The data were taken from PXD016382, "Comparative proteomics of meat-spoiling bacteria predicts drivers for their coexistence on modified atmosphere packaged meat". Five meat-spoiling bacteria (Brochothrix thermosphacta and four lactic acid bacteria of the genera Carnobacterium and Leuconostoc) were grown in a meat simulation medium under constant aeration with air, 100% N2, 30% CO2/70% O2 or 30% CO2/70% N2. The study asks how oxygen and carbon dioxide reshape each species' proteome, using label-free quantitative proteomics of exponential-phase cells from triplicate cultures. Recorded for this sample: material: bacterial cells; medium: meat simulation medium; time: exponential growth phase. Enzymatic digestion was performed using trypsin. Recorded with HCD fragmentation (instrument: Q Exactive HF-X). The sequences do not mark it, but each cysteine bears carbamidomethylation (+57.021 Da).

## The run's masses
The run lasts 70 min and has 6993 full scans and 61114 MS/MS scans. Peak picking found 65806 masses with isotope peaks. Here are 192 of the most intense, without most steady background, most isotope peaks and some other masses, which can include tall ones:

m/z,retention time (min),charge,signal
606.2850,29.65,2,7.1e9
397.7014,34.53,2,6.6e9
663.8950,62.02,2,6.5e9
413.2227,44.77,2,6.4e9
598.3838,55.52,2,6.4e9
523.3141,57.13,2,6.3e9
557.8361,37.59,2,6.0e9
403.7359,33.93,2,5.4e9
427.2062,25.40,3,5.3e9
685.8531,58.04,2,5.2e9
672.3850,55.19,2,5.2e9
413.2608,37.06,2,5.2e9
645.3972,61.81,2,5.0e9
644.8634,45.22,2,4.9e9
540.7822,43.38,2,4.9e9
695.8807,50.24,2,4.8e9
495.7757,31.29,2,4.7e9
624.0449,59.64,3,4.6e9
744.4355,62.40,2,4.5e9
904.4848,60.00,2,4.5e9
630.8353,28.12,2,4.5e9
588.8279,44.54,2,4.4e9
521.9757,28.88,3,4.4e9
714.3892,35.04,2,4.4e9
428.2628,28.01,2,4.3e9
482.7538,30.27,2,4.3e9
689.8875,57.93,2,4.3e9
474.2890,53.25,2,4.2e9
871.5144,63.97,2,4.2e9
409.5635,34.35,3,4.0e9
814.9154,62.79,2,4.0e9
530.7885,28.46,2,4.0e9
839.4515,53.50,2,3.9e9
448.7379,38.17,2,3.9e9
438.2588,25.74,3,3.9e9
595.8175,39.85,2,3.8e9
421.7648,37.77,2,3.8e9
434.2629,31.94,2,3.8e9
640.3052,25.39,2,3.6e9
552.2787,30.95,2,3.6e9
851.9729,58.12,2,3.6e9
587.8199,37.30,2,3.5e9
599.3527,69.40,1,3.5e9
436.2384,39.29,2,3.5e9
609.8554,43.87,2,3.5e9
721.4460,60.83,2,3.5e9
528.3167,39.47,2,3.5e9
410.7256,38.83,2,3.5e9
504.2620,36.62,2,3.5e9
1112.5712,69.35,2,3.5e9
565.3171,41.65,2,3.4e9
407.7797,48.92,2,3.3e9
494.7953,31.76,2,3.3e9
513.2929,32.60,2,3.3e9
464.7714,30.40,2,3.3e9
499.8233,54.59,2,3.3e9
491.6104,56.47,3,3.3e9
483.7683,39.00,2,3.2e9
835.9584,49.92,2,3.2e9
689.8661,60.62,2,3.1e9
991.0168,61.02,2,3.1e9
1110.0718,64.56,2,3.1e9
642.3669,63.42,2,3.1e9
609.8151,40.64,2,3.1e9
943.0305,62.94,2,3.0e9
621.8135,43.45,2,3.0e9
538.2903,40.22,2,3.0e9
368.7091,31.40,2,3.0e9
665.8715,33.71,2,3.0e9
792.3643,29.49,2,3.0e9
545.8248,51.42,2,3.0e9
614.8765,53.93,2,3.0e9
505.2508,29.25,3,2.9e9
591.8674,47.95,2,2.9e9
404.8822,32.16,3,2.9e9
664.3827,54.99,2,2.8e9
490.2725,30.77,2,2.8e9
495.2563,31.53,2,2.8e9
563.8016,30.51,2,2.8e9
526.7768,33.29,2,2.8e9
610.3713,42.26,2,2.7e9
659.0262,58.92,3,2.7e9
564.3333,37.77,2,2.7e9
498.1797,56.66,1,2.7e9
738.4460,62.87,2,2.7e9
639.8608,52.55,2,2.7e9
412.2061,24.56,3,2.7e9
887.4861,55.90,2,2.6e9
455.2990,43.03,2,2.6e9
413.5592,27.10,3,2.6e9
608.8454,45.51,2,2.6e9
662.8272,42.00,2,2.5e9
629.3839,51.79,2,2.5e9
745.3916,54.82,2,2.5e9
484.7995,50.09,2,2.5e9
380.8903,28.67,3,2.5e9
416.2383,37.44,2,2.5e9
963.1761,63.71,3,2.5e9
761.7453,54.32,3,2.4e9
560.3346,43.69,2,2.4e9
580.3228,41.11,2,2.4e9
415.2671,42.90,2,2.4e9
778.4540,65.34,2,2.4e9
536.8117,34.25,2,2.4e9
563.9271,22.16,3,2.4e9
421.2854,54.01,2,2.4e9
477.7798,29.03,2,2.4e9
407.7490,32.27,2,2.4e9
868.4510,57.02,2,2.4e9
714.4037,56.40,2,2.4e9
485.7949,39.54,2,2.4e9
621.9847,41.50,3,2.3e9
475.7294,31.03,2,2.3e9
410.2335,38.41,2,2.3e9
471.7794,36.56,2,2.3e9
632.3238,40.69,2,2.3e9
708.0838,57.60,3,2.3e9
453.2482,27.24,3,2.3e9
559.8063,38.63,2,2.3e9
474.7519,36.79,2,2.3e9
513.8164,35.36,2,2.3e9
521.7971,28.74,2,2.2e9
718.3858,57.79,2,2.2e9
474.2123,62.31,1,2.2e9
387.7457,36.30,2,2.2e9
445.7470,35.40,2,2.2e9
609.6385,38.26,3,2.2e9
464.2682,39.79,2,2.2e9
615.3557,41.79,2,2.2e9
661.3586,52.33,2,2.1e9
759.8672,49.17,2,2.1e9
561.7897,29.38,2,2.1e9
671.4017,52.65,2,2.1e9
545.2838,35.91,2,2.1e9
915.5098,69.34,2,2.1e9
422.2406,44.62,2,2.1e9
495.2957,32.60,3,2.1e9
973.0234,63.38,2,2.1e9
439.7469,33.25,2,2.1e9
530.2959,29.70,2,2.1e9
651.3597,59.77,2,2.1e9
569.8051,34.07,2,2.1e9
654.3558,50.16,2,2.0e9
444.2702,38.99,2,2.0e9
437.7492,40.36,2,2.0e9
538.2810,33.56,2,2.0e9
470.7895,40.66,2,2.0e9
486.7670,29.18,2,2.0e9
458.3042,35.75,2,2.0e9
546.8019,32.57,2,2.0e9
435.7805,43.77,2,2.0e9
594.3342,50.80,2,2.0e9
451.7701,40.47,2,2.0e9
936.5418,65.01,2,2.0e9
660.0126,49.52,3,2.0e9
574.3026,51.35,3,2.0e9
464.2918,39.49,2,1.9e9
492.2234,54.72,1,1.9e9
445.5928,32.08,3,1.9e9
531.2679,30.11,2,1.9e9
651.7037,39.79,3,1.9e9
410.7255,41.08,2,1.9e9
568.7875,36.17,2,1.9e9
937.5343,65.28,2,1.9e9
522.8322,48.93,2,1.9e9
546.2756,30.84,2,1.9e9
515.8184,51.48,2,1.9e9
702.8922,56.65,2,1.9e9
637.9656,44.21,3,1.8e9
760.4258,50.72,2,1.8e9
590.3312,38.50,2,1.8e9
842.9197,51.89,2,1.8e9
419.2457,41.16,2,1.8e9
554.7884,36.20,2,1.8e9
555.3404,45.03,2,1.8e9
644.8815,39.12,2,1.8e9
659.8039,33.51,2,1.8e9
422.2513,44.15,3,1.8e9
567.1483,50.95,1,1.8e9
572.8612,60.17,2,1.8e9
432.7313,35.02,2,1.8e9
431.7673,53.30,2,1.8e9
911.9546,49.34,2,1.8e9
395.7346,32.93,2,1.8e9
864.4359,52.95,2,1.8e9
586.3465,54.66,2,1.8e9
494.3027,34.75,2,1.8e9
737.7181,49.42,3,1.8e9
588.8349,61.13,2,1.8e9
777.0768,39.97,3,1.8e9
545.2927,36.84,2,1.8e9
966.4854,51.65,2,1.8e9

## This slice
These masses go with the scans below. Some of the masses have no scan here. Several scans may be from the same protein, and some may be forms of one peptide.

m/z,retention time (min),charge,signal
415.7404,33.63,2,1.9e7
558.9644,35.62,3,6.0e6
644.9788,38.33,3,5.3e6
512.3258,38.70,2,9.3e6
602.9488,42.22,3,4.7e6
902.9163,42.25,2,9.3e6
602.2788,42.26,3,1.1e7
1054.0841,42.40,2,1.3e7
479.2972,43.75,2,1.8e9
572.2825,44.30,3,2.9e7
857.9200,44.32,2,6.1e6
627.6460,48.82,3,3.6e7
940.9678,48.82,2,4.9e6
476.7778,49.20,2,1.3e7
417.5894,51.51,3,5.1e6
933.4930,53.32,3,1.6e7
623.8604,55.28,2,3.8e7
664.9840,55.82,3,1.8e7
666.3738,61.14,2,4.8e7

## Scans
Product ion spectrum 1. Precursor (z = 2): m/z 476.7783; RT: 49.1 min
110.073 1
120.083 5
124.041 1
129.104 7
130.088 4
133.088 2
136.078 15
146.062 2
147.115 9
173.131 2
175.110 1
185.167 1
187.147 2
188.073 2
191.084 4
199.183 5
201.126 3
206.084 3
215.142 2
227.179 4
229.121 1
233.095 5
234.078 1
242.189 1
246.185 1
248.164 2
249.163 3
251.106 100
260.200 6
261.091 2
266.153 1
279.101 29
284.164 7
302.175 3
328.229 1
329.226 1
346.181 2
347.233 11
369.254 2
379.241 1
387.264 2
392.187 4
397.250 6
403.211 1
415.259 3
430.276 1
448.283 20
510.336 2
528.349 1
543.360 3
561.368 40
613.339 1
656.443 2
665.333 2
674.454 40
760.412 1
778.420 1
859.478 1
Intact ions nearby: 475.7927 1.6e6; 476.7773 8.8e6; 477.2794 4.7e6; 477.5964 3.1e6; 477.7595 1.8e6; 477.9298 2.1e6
Plausible peptides:
1) DYILTSLK	99%
Marked peaks: 251.106 = a2, 561.368 = y5, 674.454 = y6, 279.101 = b2, 448.283 = y4, 136.078 = Imm-Y, 347.233 = y3, 147.115 = y1, 129.104 = y1-H2O, 284.164 = int. LTS-H2O, 260.200 = y2, 199.183 = int. IL-CO, 227.179 = int. IL, 392.187 = b3, 130.088 = y1-NH3, 543.360 = y5-H2O, 201.126 = int. SL, 302.175 = int. LTS, 415.259 = int. ILTS, 215.142 = int. LT, 261.091 = b2-H2O, 656.443 = y6-H2O, 187.147 = int. LT-CO, 173.131 = int. SL-CO, 242.189 = y2-H2O, 328.229 = int. ILT, 329.226 = y3-H2O, 430.276 = y4-H2O

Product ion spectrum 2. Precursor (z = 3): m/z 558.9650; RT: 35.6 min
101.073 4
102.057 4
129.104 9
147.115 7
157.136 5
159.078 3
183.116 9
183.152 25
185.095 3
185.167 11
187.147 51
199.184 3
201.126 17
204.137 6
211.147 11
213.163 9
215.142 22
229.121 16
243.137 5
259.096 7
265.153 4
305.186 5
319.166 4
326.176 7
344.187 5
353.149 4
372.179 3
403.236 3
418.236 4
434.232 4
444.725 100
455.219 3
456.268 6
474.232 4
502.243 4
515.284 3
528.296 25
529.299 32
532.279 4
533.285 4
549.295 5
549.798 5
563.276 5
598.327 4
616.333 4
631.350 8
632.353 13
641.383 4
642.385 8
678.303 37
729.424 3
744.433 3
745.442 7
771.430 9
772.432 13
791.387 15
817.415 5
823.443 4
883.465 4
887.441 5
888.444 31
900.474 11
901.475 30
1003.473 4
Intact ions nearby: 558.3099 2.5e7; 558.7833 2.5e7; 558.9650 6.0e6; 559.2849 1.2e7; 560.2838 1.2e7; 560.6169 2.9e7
Plausible peptides:
1) KGETVTLEN[+0.9840]GQVVDGK	75%
Marked peaks: 129.104 = y1-H2O, 147.115 = y1, 204.137 = y2, 817.415 = y8, 598.327 = b6-H2O, 418.236 = y4, 319.166 = y3, 101.073 = Imm-Q, 102.057 = Imm-E, 616.333 = b6, 515.284 = b5, 729.424 = b7

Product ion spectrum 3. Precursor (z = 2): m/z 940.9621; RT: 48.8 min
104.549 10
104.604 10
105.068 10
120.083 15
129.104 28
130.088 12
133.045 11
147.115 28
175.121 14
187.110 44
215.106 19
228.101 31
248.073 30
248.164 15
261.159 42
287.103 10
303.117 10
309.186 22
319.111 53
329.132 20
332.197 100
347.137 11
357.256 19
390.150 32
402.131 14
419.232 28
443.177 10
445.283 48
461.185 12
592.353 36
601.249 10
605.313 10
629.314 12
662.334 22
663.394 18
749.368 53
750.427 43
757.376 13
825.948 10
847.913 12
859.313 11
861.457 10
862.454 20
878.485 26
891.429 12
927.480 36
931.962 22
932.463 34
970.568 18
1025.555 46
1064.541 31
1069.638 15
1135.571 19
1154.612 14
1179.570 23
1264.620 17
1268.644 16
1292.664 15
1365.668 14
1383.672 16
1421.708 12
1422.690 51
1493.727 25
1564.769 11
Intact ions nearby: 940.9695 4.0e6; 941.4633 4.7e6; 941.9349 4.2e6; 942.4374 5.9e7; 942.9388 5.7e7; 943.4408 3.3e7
Plausible peptides:
1) VSCLELDHGIQSFGYR	99%
Marked peaks: 187.110 = b2, 927.480 = y8, 932.463 = prec-H2O^2 isotope, 1064.541 = y9, 1179.570 = y10, 931.962 = prec-H2O^2, 329.132 = b3-H2O, 120.083 = Imm-F, 1292.664 = y11, 175.121 = y1, 757.376 = y6, 891.429 = y15^2, 847.913 = y14^2, 629.314 = y5, 1421.708 = y12, 133.045 = Imm-C(cam)
Looks chimeric with: SCAAAGTECLISGWGNTK/2 at m/z 941.94, with 147.115 = y1, 248.073 = b2, 248.164 = y2, 319.111 = b3, 390.150 = b4, 419.232 = y4, 461.185 = b5, 605.313 = y5, 662.334 = y6, 749.368 = y7, 862.454 = y8, 1135.571 = y10, 1264.620 = y11, 1365.668 = y12, 1422.690 = y13, 1493.727 = y14, 1564.769 = y15

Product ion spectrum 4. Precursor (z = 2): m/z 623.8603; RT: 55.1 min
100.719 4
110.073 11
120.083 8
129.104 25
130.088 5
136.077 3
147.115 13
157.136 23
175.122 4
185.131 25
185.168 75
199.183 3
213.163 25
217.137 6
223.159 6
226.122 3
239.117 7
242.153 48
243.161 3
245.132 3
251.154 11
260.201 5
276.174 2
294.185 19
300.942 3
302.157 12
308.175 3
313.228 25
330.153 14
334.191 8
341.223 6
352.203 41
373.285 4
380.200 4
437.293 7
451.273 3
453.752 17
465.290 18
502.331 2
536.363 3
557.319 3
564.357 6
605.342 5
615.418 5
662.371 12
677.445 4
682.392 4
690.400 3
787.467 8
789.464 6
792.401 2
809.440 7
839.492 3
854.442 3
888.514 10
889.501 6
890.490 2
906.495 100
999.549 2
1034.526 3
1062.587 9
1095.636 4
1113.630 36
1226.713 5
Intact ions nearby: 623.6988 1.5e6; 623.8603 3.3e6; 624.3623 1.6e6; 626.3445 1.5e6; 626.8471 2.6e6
Plausible peptides:
1) AIGVPFGPLYGR	99%
Marked peaks: 906.495 = y8, 242.153 = b3, 185.131 = b2, 313.228 = a4, 157.136 = a2, 453.752 = y8^2, 662.371 = y6, 1062.587 = y10, 120.083 = Imm-F, 809.440 = y7, 341.223 = b4, 175.122 = y1, 136.077 = Imm-Y

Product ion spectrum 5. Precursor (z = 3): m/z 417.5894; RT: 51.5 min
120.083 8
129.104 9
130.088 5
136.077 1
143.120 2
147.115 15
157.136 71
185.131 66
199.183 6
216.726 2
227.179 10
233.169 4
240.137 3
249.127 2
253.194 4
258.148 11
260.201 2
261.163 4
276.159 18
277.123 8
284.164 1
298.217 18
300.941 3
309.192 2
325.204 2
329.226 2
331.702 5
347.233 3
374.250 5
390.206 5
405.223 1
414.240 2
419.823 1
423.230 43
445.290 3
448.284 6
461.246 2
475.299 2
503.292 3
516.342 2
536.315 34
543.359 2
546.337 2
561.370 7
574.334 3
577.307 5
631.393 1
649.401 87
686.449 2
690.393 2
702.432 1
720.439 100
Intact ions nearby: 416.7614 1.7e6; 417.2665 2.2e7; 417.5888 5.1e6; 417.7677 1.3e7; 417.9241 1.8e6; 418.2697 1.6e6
Compared with scan 1, the neutral mass is about 298.20 Da heavier. Shared peaks include that scan's y1, y2, y3, y4 and y5. Shifted by that mass: that scan's b2 to 577.307 (b5 here), b3 to 690.393 (b6 here).
Plausible peptides:
1) GIKDYILTSLK	90%
Marked peaks: 147.115 = y1, 129.104 = y1-H2O, 561.370 = y5, 448.284 = y4, 130.088 = y1-NH3, 577.307 = b5, 347.233 = y3, 260.201 = y2, 690.393 = b6, 143.120 = a2, 414.240 = b4, 543.359 = y5-H2O, 329.226 = y3-H2O, 136.077 = Imm-Y
Looks chimeric with: ALIEFIK/2 at m/z 417.27, with 185.131 = b2, 298.217 = b3, 536.315 = y4, 574.334 = b5, 649.401 = y5

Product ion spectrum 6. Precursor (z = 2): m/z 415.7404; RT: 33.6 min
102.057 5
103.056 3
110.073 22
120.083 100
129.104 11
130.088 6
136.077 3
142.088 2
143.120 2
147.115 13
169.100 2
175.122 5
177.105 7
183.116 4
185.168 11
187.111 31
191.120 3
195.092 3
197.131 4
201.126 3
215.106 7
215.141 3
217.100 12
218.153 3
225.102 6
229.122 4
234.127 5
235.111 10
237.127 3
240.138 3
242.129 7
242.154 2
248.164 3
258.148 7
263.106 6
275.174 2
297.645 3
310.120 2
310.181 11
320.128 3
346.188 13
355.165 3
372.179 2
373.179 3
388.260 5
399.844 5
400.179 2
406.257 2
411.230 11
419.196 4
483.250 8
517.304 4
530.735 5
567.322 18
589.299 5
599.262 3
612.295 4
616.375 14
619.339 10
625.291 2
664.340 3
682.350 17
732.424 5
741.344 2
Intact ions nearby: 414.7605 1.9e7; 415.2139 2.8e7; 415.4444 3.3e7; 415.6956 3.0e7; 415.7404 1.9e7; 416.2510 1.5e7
Plausible peptides:
1) DVVELQK	90%
Marked peaks: 187.111 = a2, 616.375 = y5, 147.115 = y1, 129.104 = y1-H2O, 215.106 = b2, 258.148 = y2-NH3, 130.088 = y1-NH3, 388.260 = y3, 102.057 = Imm-E, 517.304 = y4, 275.174 = y2
Looks chimeric with: FDGVTYK/2 at m/z 415.21, with 263.106 = b2, 310.181 = y2, 320.128 = b3, 411.230 = y3, 419.196 = b4, 567.322 = y5, 682.350 = y6

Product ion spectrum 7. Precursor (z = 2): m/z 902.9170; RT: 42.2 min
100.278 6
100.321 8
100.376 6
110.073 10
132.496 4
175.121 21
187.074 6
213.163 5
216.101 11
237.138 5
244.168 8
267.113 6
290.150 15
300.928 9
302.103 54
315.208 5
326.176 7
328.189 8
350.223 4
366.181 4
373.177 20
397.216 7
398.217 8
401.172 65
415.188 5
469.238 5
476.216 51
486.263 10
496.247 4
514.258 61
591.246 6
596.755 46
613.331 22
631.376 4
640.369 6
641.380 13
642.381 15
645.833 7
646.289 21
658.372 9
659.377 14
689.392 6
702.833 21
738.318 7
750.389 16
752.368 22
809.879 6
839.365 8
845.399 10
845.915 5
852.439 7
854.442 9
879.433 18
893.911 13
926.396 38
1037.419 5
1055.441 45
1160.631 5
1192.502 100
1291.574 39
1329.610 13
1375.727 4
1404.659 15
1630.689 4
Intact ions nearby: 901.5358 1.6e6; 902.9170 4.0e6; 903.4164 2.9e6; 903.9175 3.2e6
Plausible peptides:
1) DADVLVHESTFDGEDR	99%
Marked peaks: 1192.502 = y10, 401.172 = b4, 514.258 = b5, 302.103 = b3, 476.216 = y4, 596.755 = y10^2, 1055.441 = y9, 1291.574 = y11, 926.396 = y8, 613.331 = b6, 752.368 = y13^2, 646.289 = y11^2, 175.121 = y1, 702.833 = y12^2, 373.177 = a4, 879.433 = b8, 750.389 = b7, 1404.659 = y12, 290.150 = y2, 1329.610 = b12, 893.911 = prec-H2O^2, 110.073 = Imm-H, 845.399 = y15^2, 486.263 = a5, 839.365 = y7, 328.189 = int. DVL, 738.318 = y6, 809.879 = y14^2, 591.246 = y5, 187.074 = b2, 267.113 = int. HE, 213.163 = int. VL, 237.138 = int. VH, 496.247 = b5-H2O, 350.223 = int. LVH, 366.181 = int. VHE

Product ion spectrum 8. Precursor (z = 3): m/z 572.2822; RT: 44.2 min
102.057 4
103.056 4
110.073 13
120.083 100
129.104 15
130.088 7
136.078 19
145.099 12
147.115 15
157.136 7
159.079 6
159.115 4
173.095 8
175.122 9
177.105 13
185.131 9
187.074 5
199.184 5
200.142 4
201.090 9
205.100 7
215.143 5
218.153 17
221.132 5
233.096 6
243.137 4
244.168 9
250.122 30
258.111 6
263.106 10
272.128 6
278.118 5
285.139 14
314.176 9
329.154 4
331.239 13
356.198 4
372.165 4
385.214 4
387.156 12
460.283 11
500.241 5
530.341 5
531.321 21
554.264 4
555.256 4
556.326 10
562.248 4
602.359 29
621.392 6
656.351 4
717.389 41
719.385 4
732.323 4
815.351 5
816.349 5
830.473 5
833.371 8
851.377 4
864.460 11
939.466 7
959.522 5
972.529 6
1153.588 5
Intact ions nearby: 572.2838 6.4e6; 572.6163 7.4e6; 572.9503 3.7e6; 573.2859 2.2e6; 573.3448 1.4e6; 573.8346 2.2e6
Plausible peptides:
1) NYFHSTTFDAAEIAK	99%
Marked peaks: 120.083 = Imm-F, 717.389 = y7, 250.122 = a2, 602.359 = y6, 531.321 = y5, 136.078 = Imm-Y, 218.153 = y2, 129.104 = y1-H2O, 147.115 = y1, 285.139 = int. FH, 331.239 = y3, 110.073 = Imm-H, 387.156 = int. DAAE, 460.283 = y4, 864.460 = y8, 263.106 = int. FD, 185.131 = int. IA, 201.090 = int. AE, 314.176 = int. AEI, 173.095 = int. AE-CO, 833.371 = b7-H2O, 157.136 = int. IA-CO, 130.088 = y1-NH3, 258.111 = int. DAA, 159.079 = int. DA-CO, 272.128 = int. AAE, 278.118 = b2, 187.074 = int. DA, 215.143 = int. EI-CO, 1153.588 = y11, 732.323 = b6-H2O, 200.142 = y2-H2O, 851.377 = b7, 385.214 = int. AAEI, 562.248 = b4, 102.057 = Imm-E, 243.137 = int. EI

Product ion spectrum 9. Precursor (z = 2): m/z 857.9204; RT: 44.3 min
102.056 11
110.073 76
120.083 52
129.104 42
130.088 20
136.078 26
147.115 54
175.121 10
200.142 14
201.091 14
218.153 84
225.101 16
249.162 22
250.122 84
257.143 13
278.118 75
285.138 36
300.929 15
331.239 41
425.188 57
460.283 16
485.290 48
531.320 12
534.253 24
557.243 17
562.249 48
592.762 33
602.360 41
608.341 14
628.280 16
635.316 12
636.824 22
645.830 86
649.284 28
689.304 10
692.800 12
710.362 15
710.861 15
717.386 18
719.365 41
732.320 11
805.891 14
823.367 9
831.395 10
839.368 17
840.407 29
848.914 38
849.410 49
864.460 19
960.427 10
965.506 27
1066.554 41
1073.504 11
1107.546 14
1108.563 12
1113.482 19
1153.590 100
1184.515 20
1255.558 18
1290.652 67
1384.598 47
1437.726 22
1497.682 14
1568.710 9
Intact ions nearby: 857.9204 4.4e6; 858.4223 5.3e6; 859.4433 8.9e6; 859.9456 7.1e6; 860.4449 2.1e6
The same neutral mass as scan 8, at another charge and at about the same time. The peaks in common include scan 8's y2, y3, y4, y5, y6, y7, y8 and y11.
Plausible peptides:
1) NYFHSTTFDAAEIAK	99%
Marked peaks: 1153.590 = y11, 645.830 = y12^2, 218.153 = y2, 250.122 = a2, 110.073 = Imm-H, 278.118 = b2, 1290.652 = y12, 425.188 = b3, 147.115 = y1, 120.083 = Imm-F, 849.410 = prec-NH3^2, 562.249 = b4, 1384.598 = b12, 129.104 = y1-H2O, 602.360 = y6, 1066.554 = y10, 331.239 = y3, 719.365 = y13^2, 848.914 = prec-H2O^2, 285.138 = int. FH, 592.762 = b10^2, 649.284 = b5, 965.506 = y9, 136.078 = Imm-Y, 534.253 = a4, 636.824 = y12-H2O^2, 1437.726 = y13, 130.088 = y1-NH3, 1184.515 = b10, 1113.482 = b9, 864.460 = y8, 717.386 = y7, 1255.558 = b11, 557.243 = b9^2, 628.280 = b11^2, 460.283 = y4, 225.101 = int. HS, 710.861 = y13-H2O^2 isotope, 710.362 = y13-H2O^2, 1497.682 = b13, 201.091 = int. AE, 200.142 = y2-H2O, 257.143 = int. FH-CO, 692.800 = b12^2, 531.320 = y5, 732.320 = b6-H2O, 102.056 = Imm-E, 1568.710 = b14

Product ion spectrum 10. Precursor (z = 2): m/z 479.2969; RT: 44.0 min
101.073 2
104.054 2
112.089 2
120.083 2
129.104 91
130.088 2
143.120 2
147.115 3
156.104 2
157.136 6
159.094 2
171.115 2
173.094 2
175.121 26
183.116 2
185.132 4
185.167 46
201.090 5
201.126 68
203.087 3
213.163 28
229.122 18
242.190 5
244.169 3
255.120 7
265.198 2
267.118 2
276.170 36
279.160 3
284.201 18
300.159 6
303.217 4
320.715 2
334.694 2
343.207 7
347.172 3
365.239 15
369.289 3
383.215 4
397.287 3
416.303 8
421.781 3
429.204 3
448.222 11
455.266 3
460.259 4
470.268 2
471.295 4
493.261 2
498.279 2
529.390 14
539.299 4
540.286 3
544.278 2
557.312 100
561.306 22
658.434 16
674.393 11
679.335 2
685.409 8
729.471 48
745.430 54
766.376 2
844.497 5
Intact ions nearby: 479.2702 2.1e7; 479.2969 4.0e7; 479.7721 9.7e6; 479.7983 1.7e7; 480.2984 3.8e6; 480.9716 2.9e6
Plausible peptides:
1) IVAILGDTR	98%
Marked peaks: 745.430 = y7, 185.167 = a2, 276.170 = y2, 213.163 = b2, 175.121 = y1, 561.306 = y5, 284.201 = b3, 674.393 = y6, 448.222 = y4, 844.497 = y8, 369.289 = a4, 397.287 = b4, 544.278 = y5-NH3, 112.089 = Imm-R-NH3

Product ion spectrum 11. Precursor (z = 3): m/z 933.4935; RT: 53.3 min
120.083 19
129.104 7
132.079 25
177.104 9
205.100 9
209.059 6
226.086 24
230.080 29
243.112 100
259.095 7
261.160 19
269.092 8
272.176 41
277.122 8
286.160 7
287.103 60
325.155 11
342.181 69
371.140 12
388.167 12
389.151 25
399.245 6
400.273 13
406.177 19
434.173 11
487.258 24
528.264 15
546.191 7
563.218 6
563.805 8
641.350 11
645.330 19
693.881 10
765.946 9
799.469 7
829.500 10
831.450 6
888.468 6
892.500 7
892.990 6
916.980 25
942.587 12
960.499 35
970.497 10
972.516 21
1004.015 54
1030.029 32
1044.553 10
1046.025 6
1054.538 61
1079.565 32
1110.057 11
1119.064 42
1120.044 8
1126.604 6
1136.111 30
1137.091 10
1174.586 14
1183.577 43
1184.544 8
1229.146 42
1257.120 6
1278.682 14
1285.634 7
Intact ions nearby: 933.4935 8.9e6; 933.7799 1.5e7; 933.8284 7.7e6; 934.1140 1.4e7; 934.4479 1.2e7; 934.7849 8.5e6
Plausible peptides:
1) NQVWLVDCGEGTQQQILNTTLKPR	99%
Marked peaks: 243.112 = b2, 342.181 = b3, 1229.146 = y21^2, 272.176 = y2, 1079.565 = y19^2, 1030.029 = y18^2, 1136.111 = y20^2, 226.086 = b2-NH3, 972.516 = y17^2, 528.264 = b4, 1278.682 = y22^2, 400.273 = y3, 942.587 = y8, 325.155 = b3-NH3, 641.350 = b5, 829.500 = y7, 892.500 = y16^2, 799.469 = y14^2, 399.245 = int. VWL

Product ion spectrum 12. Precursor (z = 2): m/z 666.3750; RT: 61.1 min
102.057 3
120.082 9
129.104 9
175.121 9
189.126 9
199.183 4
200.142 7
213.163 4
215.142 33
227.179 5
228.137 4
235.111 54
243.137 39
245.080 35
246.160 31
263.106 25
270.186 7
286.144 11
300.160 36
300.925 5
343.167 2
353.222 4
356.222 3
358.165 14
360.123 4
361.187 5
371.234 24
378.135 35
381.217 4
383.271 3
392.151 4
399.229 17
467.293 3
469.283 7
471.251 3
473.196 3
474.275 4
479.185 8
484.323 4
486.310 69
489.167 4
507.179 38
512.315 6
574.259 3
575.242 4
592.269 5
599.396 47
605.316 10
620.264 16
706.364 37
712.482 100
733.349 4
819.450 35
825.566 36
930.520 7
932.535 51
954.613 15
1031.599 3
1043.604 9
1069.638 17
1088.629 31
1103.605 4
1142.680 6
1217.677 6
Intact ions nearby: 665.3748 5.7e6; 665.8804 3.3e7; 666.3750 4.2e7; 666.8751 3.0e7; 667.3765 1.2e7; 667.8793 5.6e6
Plausible peptides:
1) DFDEIIIPLTR	99%
Marked peaks: 712.482 = y6, 486.310 = y4, 235.111 = a2, 599.396 = y5, 507.179 = b4, 825.566 = y7, 245.080 = int. DE, 378.135 = b3, 215.142 = int. LT, 263.106 = b2, 1069.638 = y9, 620.264 = b5, 954.613 = y8, 358.165 = int. DEI, 175.121 = y1, 120.082 = Imm-F, 479.185 = a4, 469.283 = y4-NH3, 592.269 = a5, 227.179 = int. II, 489.167 = b4-H2O, 733.349 = b6, 360.123 = b3-H2O, 199.183 = int. II-CO, 392.151 = int. FDE, 102.057 = Imm-E, 471.251 = int. DEII, 356.222 = int. EII
Looks chimeric with: IEGVLLTMLDAR/2 at m/z 665.88, with 243.137 = b2, 246.160 = y2, 300.160 = b3, 361.187 = y3, 399.229 = b4, 474.275 = y4, 512.315 = b5, 605.316 = y5, 706.364 = y6, 819.450 = y7, 932.535 = y8, 1031.599 = y9, 1088.629 = y10, 1217.677 = y11

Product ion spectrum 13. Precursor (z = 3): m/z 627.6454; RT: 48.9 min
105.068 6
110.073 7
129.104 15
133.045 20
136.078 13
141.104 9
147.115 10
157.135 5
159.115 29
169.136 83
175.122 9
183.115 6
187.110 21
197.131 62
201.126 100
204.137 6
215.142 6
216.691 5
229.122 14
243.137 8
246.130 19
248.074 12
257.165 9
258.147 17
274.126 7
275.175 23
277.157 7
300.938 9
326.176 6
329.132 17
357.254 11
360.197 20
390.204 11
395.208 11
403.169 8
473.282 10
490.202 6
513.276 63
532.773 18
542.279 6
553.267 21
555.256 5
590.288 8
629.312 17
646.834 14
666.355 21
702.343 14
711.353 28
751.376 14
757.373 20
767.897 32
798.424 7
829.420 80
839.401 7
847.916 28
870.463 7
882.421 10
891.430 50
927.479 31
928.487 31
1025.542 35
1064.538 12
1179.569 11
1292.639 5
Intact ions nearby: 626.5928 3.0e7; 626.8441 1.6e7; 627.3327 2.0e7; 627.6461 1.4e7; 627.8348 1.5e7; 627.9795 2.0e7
Same neutral mass as scan 3, at another charge and at about the same time. Recurring here: that scan's y1, y5, y6, y8, y9, y10, y14^2 and y15^2.
Plausible peptides:
1) VSCLELDHGIQSFGYR	99%
Marked peaks: 891.430 = y15^2, 767.897 = y13^2, 927.479 = y8, 159.115 = a2, 847.916 = y14^2, 711.353 = y12^2, 187.110 = b2, 757.373 = y6, 133.045 = Imm-C(cam), 532.773 = y9^2, 329.132 = b3-H2O, 629.312 = y5, 646.834 = y11^2, 702.343 = y12-H2O^2, 136.078 = Imm-Y, 1064.538 = y9, 395.208 = y3, 1179.569 = y10, 882.421 = y15-H2O^2, 175.122 = y1, 590.288 = y10^2, 403.169 = int. CLE, 839.401 = y14-NH3^2, 870.463 = y7, 110.073 = Imm-H, 542.279 = y4, 490.202 = int. SCLE
Looks chimeric with: DIPVYLYDQK/2 at m/z 627.33, with 147.115 = y1, 229.122 = b2, 275.175 = y2, 326.176 = b3, 390.204 = y3, 553.267 = y4, 666.355 = y5, 829.420 = y6, 928.487 = y7, 1025.542 = y8

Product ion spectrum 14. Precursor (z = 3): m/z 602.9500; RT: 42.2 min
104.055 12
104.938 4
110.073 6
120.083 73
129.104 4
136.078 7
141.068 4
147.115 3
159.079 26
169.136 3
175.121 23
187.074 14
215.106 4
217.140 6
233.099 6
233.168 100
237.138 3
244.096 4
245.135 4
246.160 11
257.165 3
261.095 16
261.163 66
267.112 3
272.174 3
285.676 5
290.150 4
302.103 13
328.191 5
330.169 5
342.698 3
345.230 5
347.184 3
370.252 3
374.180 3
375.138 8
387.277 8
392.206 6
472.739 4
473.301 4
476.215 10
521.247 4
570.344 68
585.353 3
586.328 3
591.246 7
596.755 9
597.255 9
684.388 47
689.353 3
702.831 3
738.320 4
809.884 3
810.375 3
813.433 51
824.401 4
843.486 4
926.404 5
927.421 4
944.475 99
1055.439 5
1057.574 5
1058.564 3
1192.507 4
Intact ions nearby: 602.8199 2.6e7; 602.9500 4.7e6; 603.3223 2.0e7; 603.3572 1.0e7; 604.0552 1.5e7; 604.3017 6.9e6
Plausible peptides:
1) DADVLVHESTFDGEDR with an M+2 precursor	95%
Marked peaks: 120.083 = Imm-F, 159.079 = a2, 175.121 = y1, 187.074 = b2, 302.103 = b3, 476.215 = y4, 597.255 = y10^2 isotope, 596.755 = y10^2, 591.246 = y5, 110.073 = Imm-H, 1055.439 = y9, 926.404 = y8, 328.191 = int. DVL, 1192.507 = y10, 290.150 = y2, 738.320 = y6, 702.831 = y12^2, 809.884 = y14^2

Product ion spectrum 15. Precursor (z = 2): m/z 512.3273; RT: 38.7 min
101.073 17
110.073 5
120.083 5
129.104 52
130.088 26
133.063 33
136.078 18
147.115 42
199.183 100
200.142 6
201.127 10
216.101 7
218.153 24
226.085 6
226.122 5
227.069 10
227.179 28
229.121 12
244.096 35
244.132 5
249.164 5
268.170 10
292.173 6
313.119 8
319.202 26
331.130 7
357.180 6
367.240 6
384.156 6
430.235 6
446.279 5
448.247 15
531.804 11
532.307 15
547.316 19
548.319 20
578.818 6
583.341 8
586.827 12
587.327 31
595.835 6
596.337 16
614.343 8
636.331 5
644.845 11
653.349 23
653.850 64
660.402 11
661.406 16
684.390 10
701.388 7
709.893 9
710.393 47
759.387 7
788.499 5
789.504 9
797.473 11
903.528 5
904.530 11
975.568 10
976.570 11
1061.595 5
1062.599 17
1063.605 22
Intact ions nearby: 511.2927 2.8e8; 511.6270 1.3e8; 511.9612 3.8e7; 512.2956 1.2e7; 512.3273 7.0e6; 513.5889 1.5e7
Plausible peptides:
1) LLLTHISAR	98%
Marked peaks: 199.183 = a2, 227.179 = b2, 797.473 = y7, 684.390 = y6, 583.341 = y5, 292.173 = y5^2, 446.279 = y4, 110.073 = Imm-H
Looks chimeric with: ILDQSADKIVETAK/3 at m/z 510.96, with 147.115 = y1, 218.153 = y2, 319.202 = y3, 448.247 = y4, 547.316 = y5, 660.402 = y6, 788.499 = y7, 903.528 = y8, 1061.595 = y10

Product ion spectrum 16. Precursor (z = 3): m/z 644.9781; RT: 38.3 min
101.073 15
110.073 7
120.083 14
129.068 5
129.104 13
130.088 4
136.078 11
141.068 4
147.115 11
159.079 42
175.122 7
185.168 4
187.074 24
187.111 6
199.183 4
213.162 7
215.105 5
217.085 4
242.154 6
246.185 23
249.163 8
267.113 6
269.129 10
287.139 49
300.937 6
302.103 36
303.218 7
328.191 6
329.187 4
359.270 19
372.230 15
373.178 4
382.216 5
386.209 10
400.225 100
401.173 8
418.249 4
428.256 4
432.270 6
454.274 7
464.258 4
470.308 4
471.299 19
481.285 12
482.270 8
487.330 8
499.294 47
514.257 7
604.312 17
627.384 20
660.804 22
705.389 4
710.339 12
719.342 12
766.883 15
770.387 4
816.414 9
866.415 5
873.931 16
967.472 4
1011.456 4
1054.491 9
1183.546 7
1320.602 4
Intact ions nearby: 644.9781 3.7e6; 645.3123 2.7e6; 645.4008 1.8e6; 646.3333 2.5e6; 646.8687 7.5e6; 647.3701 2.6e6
Against scan 7, this peptide measures about 128.09 Da heavier. Recurring here: scan 7's b2, b3, b4 and b5. Moved by the same mass: scan 7's y1 to 303.218 (y2 here), y2 to 418.249 (y3 here), y4 to 604.312 (y5 here), y5 to 719.342 (y6 here), y6 to 866.415 (y7 here).
Plausible peptides:
1) DADVLVHESTFDGEDRK	99%
Marked peaks: 159.079 = a2, 302.103 = b3, 187.074 = b2, 660.804 = y11^2, 604.312 = y5, 873.931 = y15^2, 766.883 = y13^2, 120.083 = Imm-F, 129.104 = y1-H2O, 710.339 = y12^2, 719.342 = y6, 147.115 = y1, 816.414 = y14^2, 1054.491 = y9, 401.173 = b4, 110.073 = Imm-H, 1183.546 = y10, 303.218 = y2, 514.257 = b5, 213.162 = int. VL, 187.111 = int. DV-CO, 267.113 = int. HE, 328.191 = int. DVL, 866.415 = y7, 215.105 = int. DV, 185.168 = int. VL-CO, 418.249 = y3, 130.088 = y1-NH3, 373.178 = a4, 217.085 = int. ES, 1320.602 = y11

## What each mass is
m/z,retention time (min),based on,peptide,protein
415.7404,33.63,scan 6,DVVELQK,rnz
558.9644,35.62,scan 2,KGETVTLEN[+0.9840]GQVVDGK (uncertain),"rnz, if the peptide is right"
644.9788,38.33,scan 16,DADVLVHESTFDGEDRK,rnz
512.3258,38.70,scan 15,LLLTHISAR,rnz
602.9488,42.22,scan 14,DADVLVHESTFDGEDR with an M+2 precursor,rnz
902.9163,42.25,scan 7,DADVLVHESTFDGEDR,rnz
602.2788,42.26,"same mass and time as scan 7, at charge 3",DADVLVHESTFDGEDR,rnz
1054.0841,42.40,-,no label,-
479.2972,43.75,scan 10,IVAILGDTR,rnz
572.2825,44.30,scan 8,NYFHSTTFDAAEIAK,rnz
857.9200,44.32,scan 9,NYFHSTTFDAAEIAK,rnz
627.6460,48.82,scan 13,VSCLELDHGIQSFGYR,rnz
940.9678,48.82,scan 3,VSCLELDHGIQSFGYR,rnz
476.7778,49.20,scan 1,DYILTSLK,rnz
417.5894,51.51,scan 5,GIKDYILTSLK,rnz
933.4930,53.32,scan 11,NQVWLVDCGEGTQQQILNTTLKPR,rnz
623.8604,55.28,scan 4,AIGVPFGPLYGR,rnz
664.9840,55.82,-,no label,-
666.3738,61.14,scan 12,DFDEIIIPLTR,rnz

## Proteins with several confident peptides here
- Scans 1, 3, 4, 5, 6, 7, 8, 9, 10, 11, 12, 13, 14, 15 and 16: 12 peptides of Ribonuclease Z (rnz, A0A2R8A0D5). These scans cover residues 31-54, 95-105, 134-149, 166-177, 206-214, 225-241, 245-259, 266-274, 279-285 and 299-309 of its 312 residues. Scan 2 may belong here too.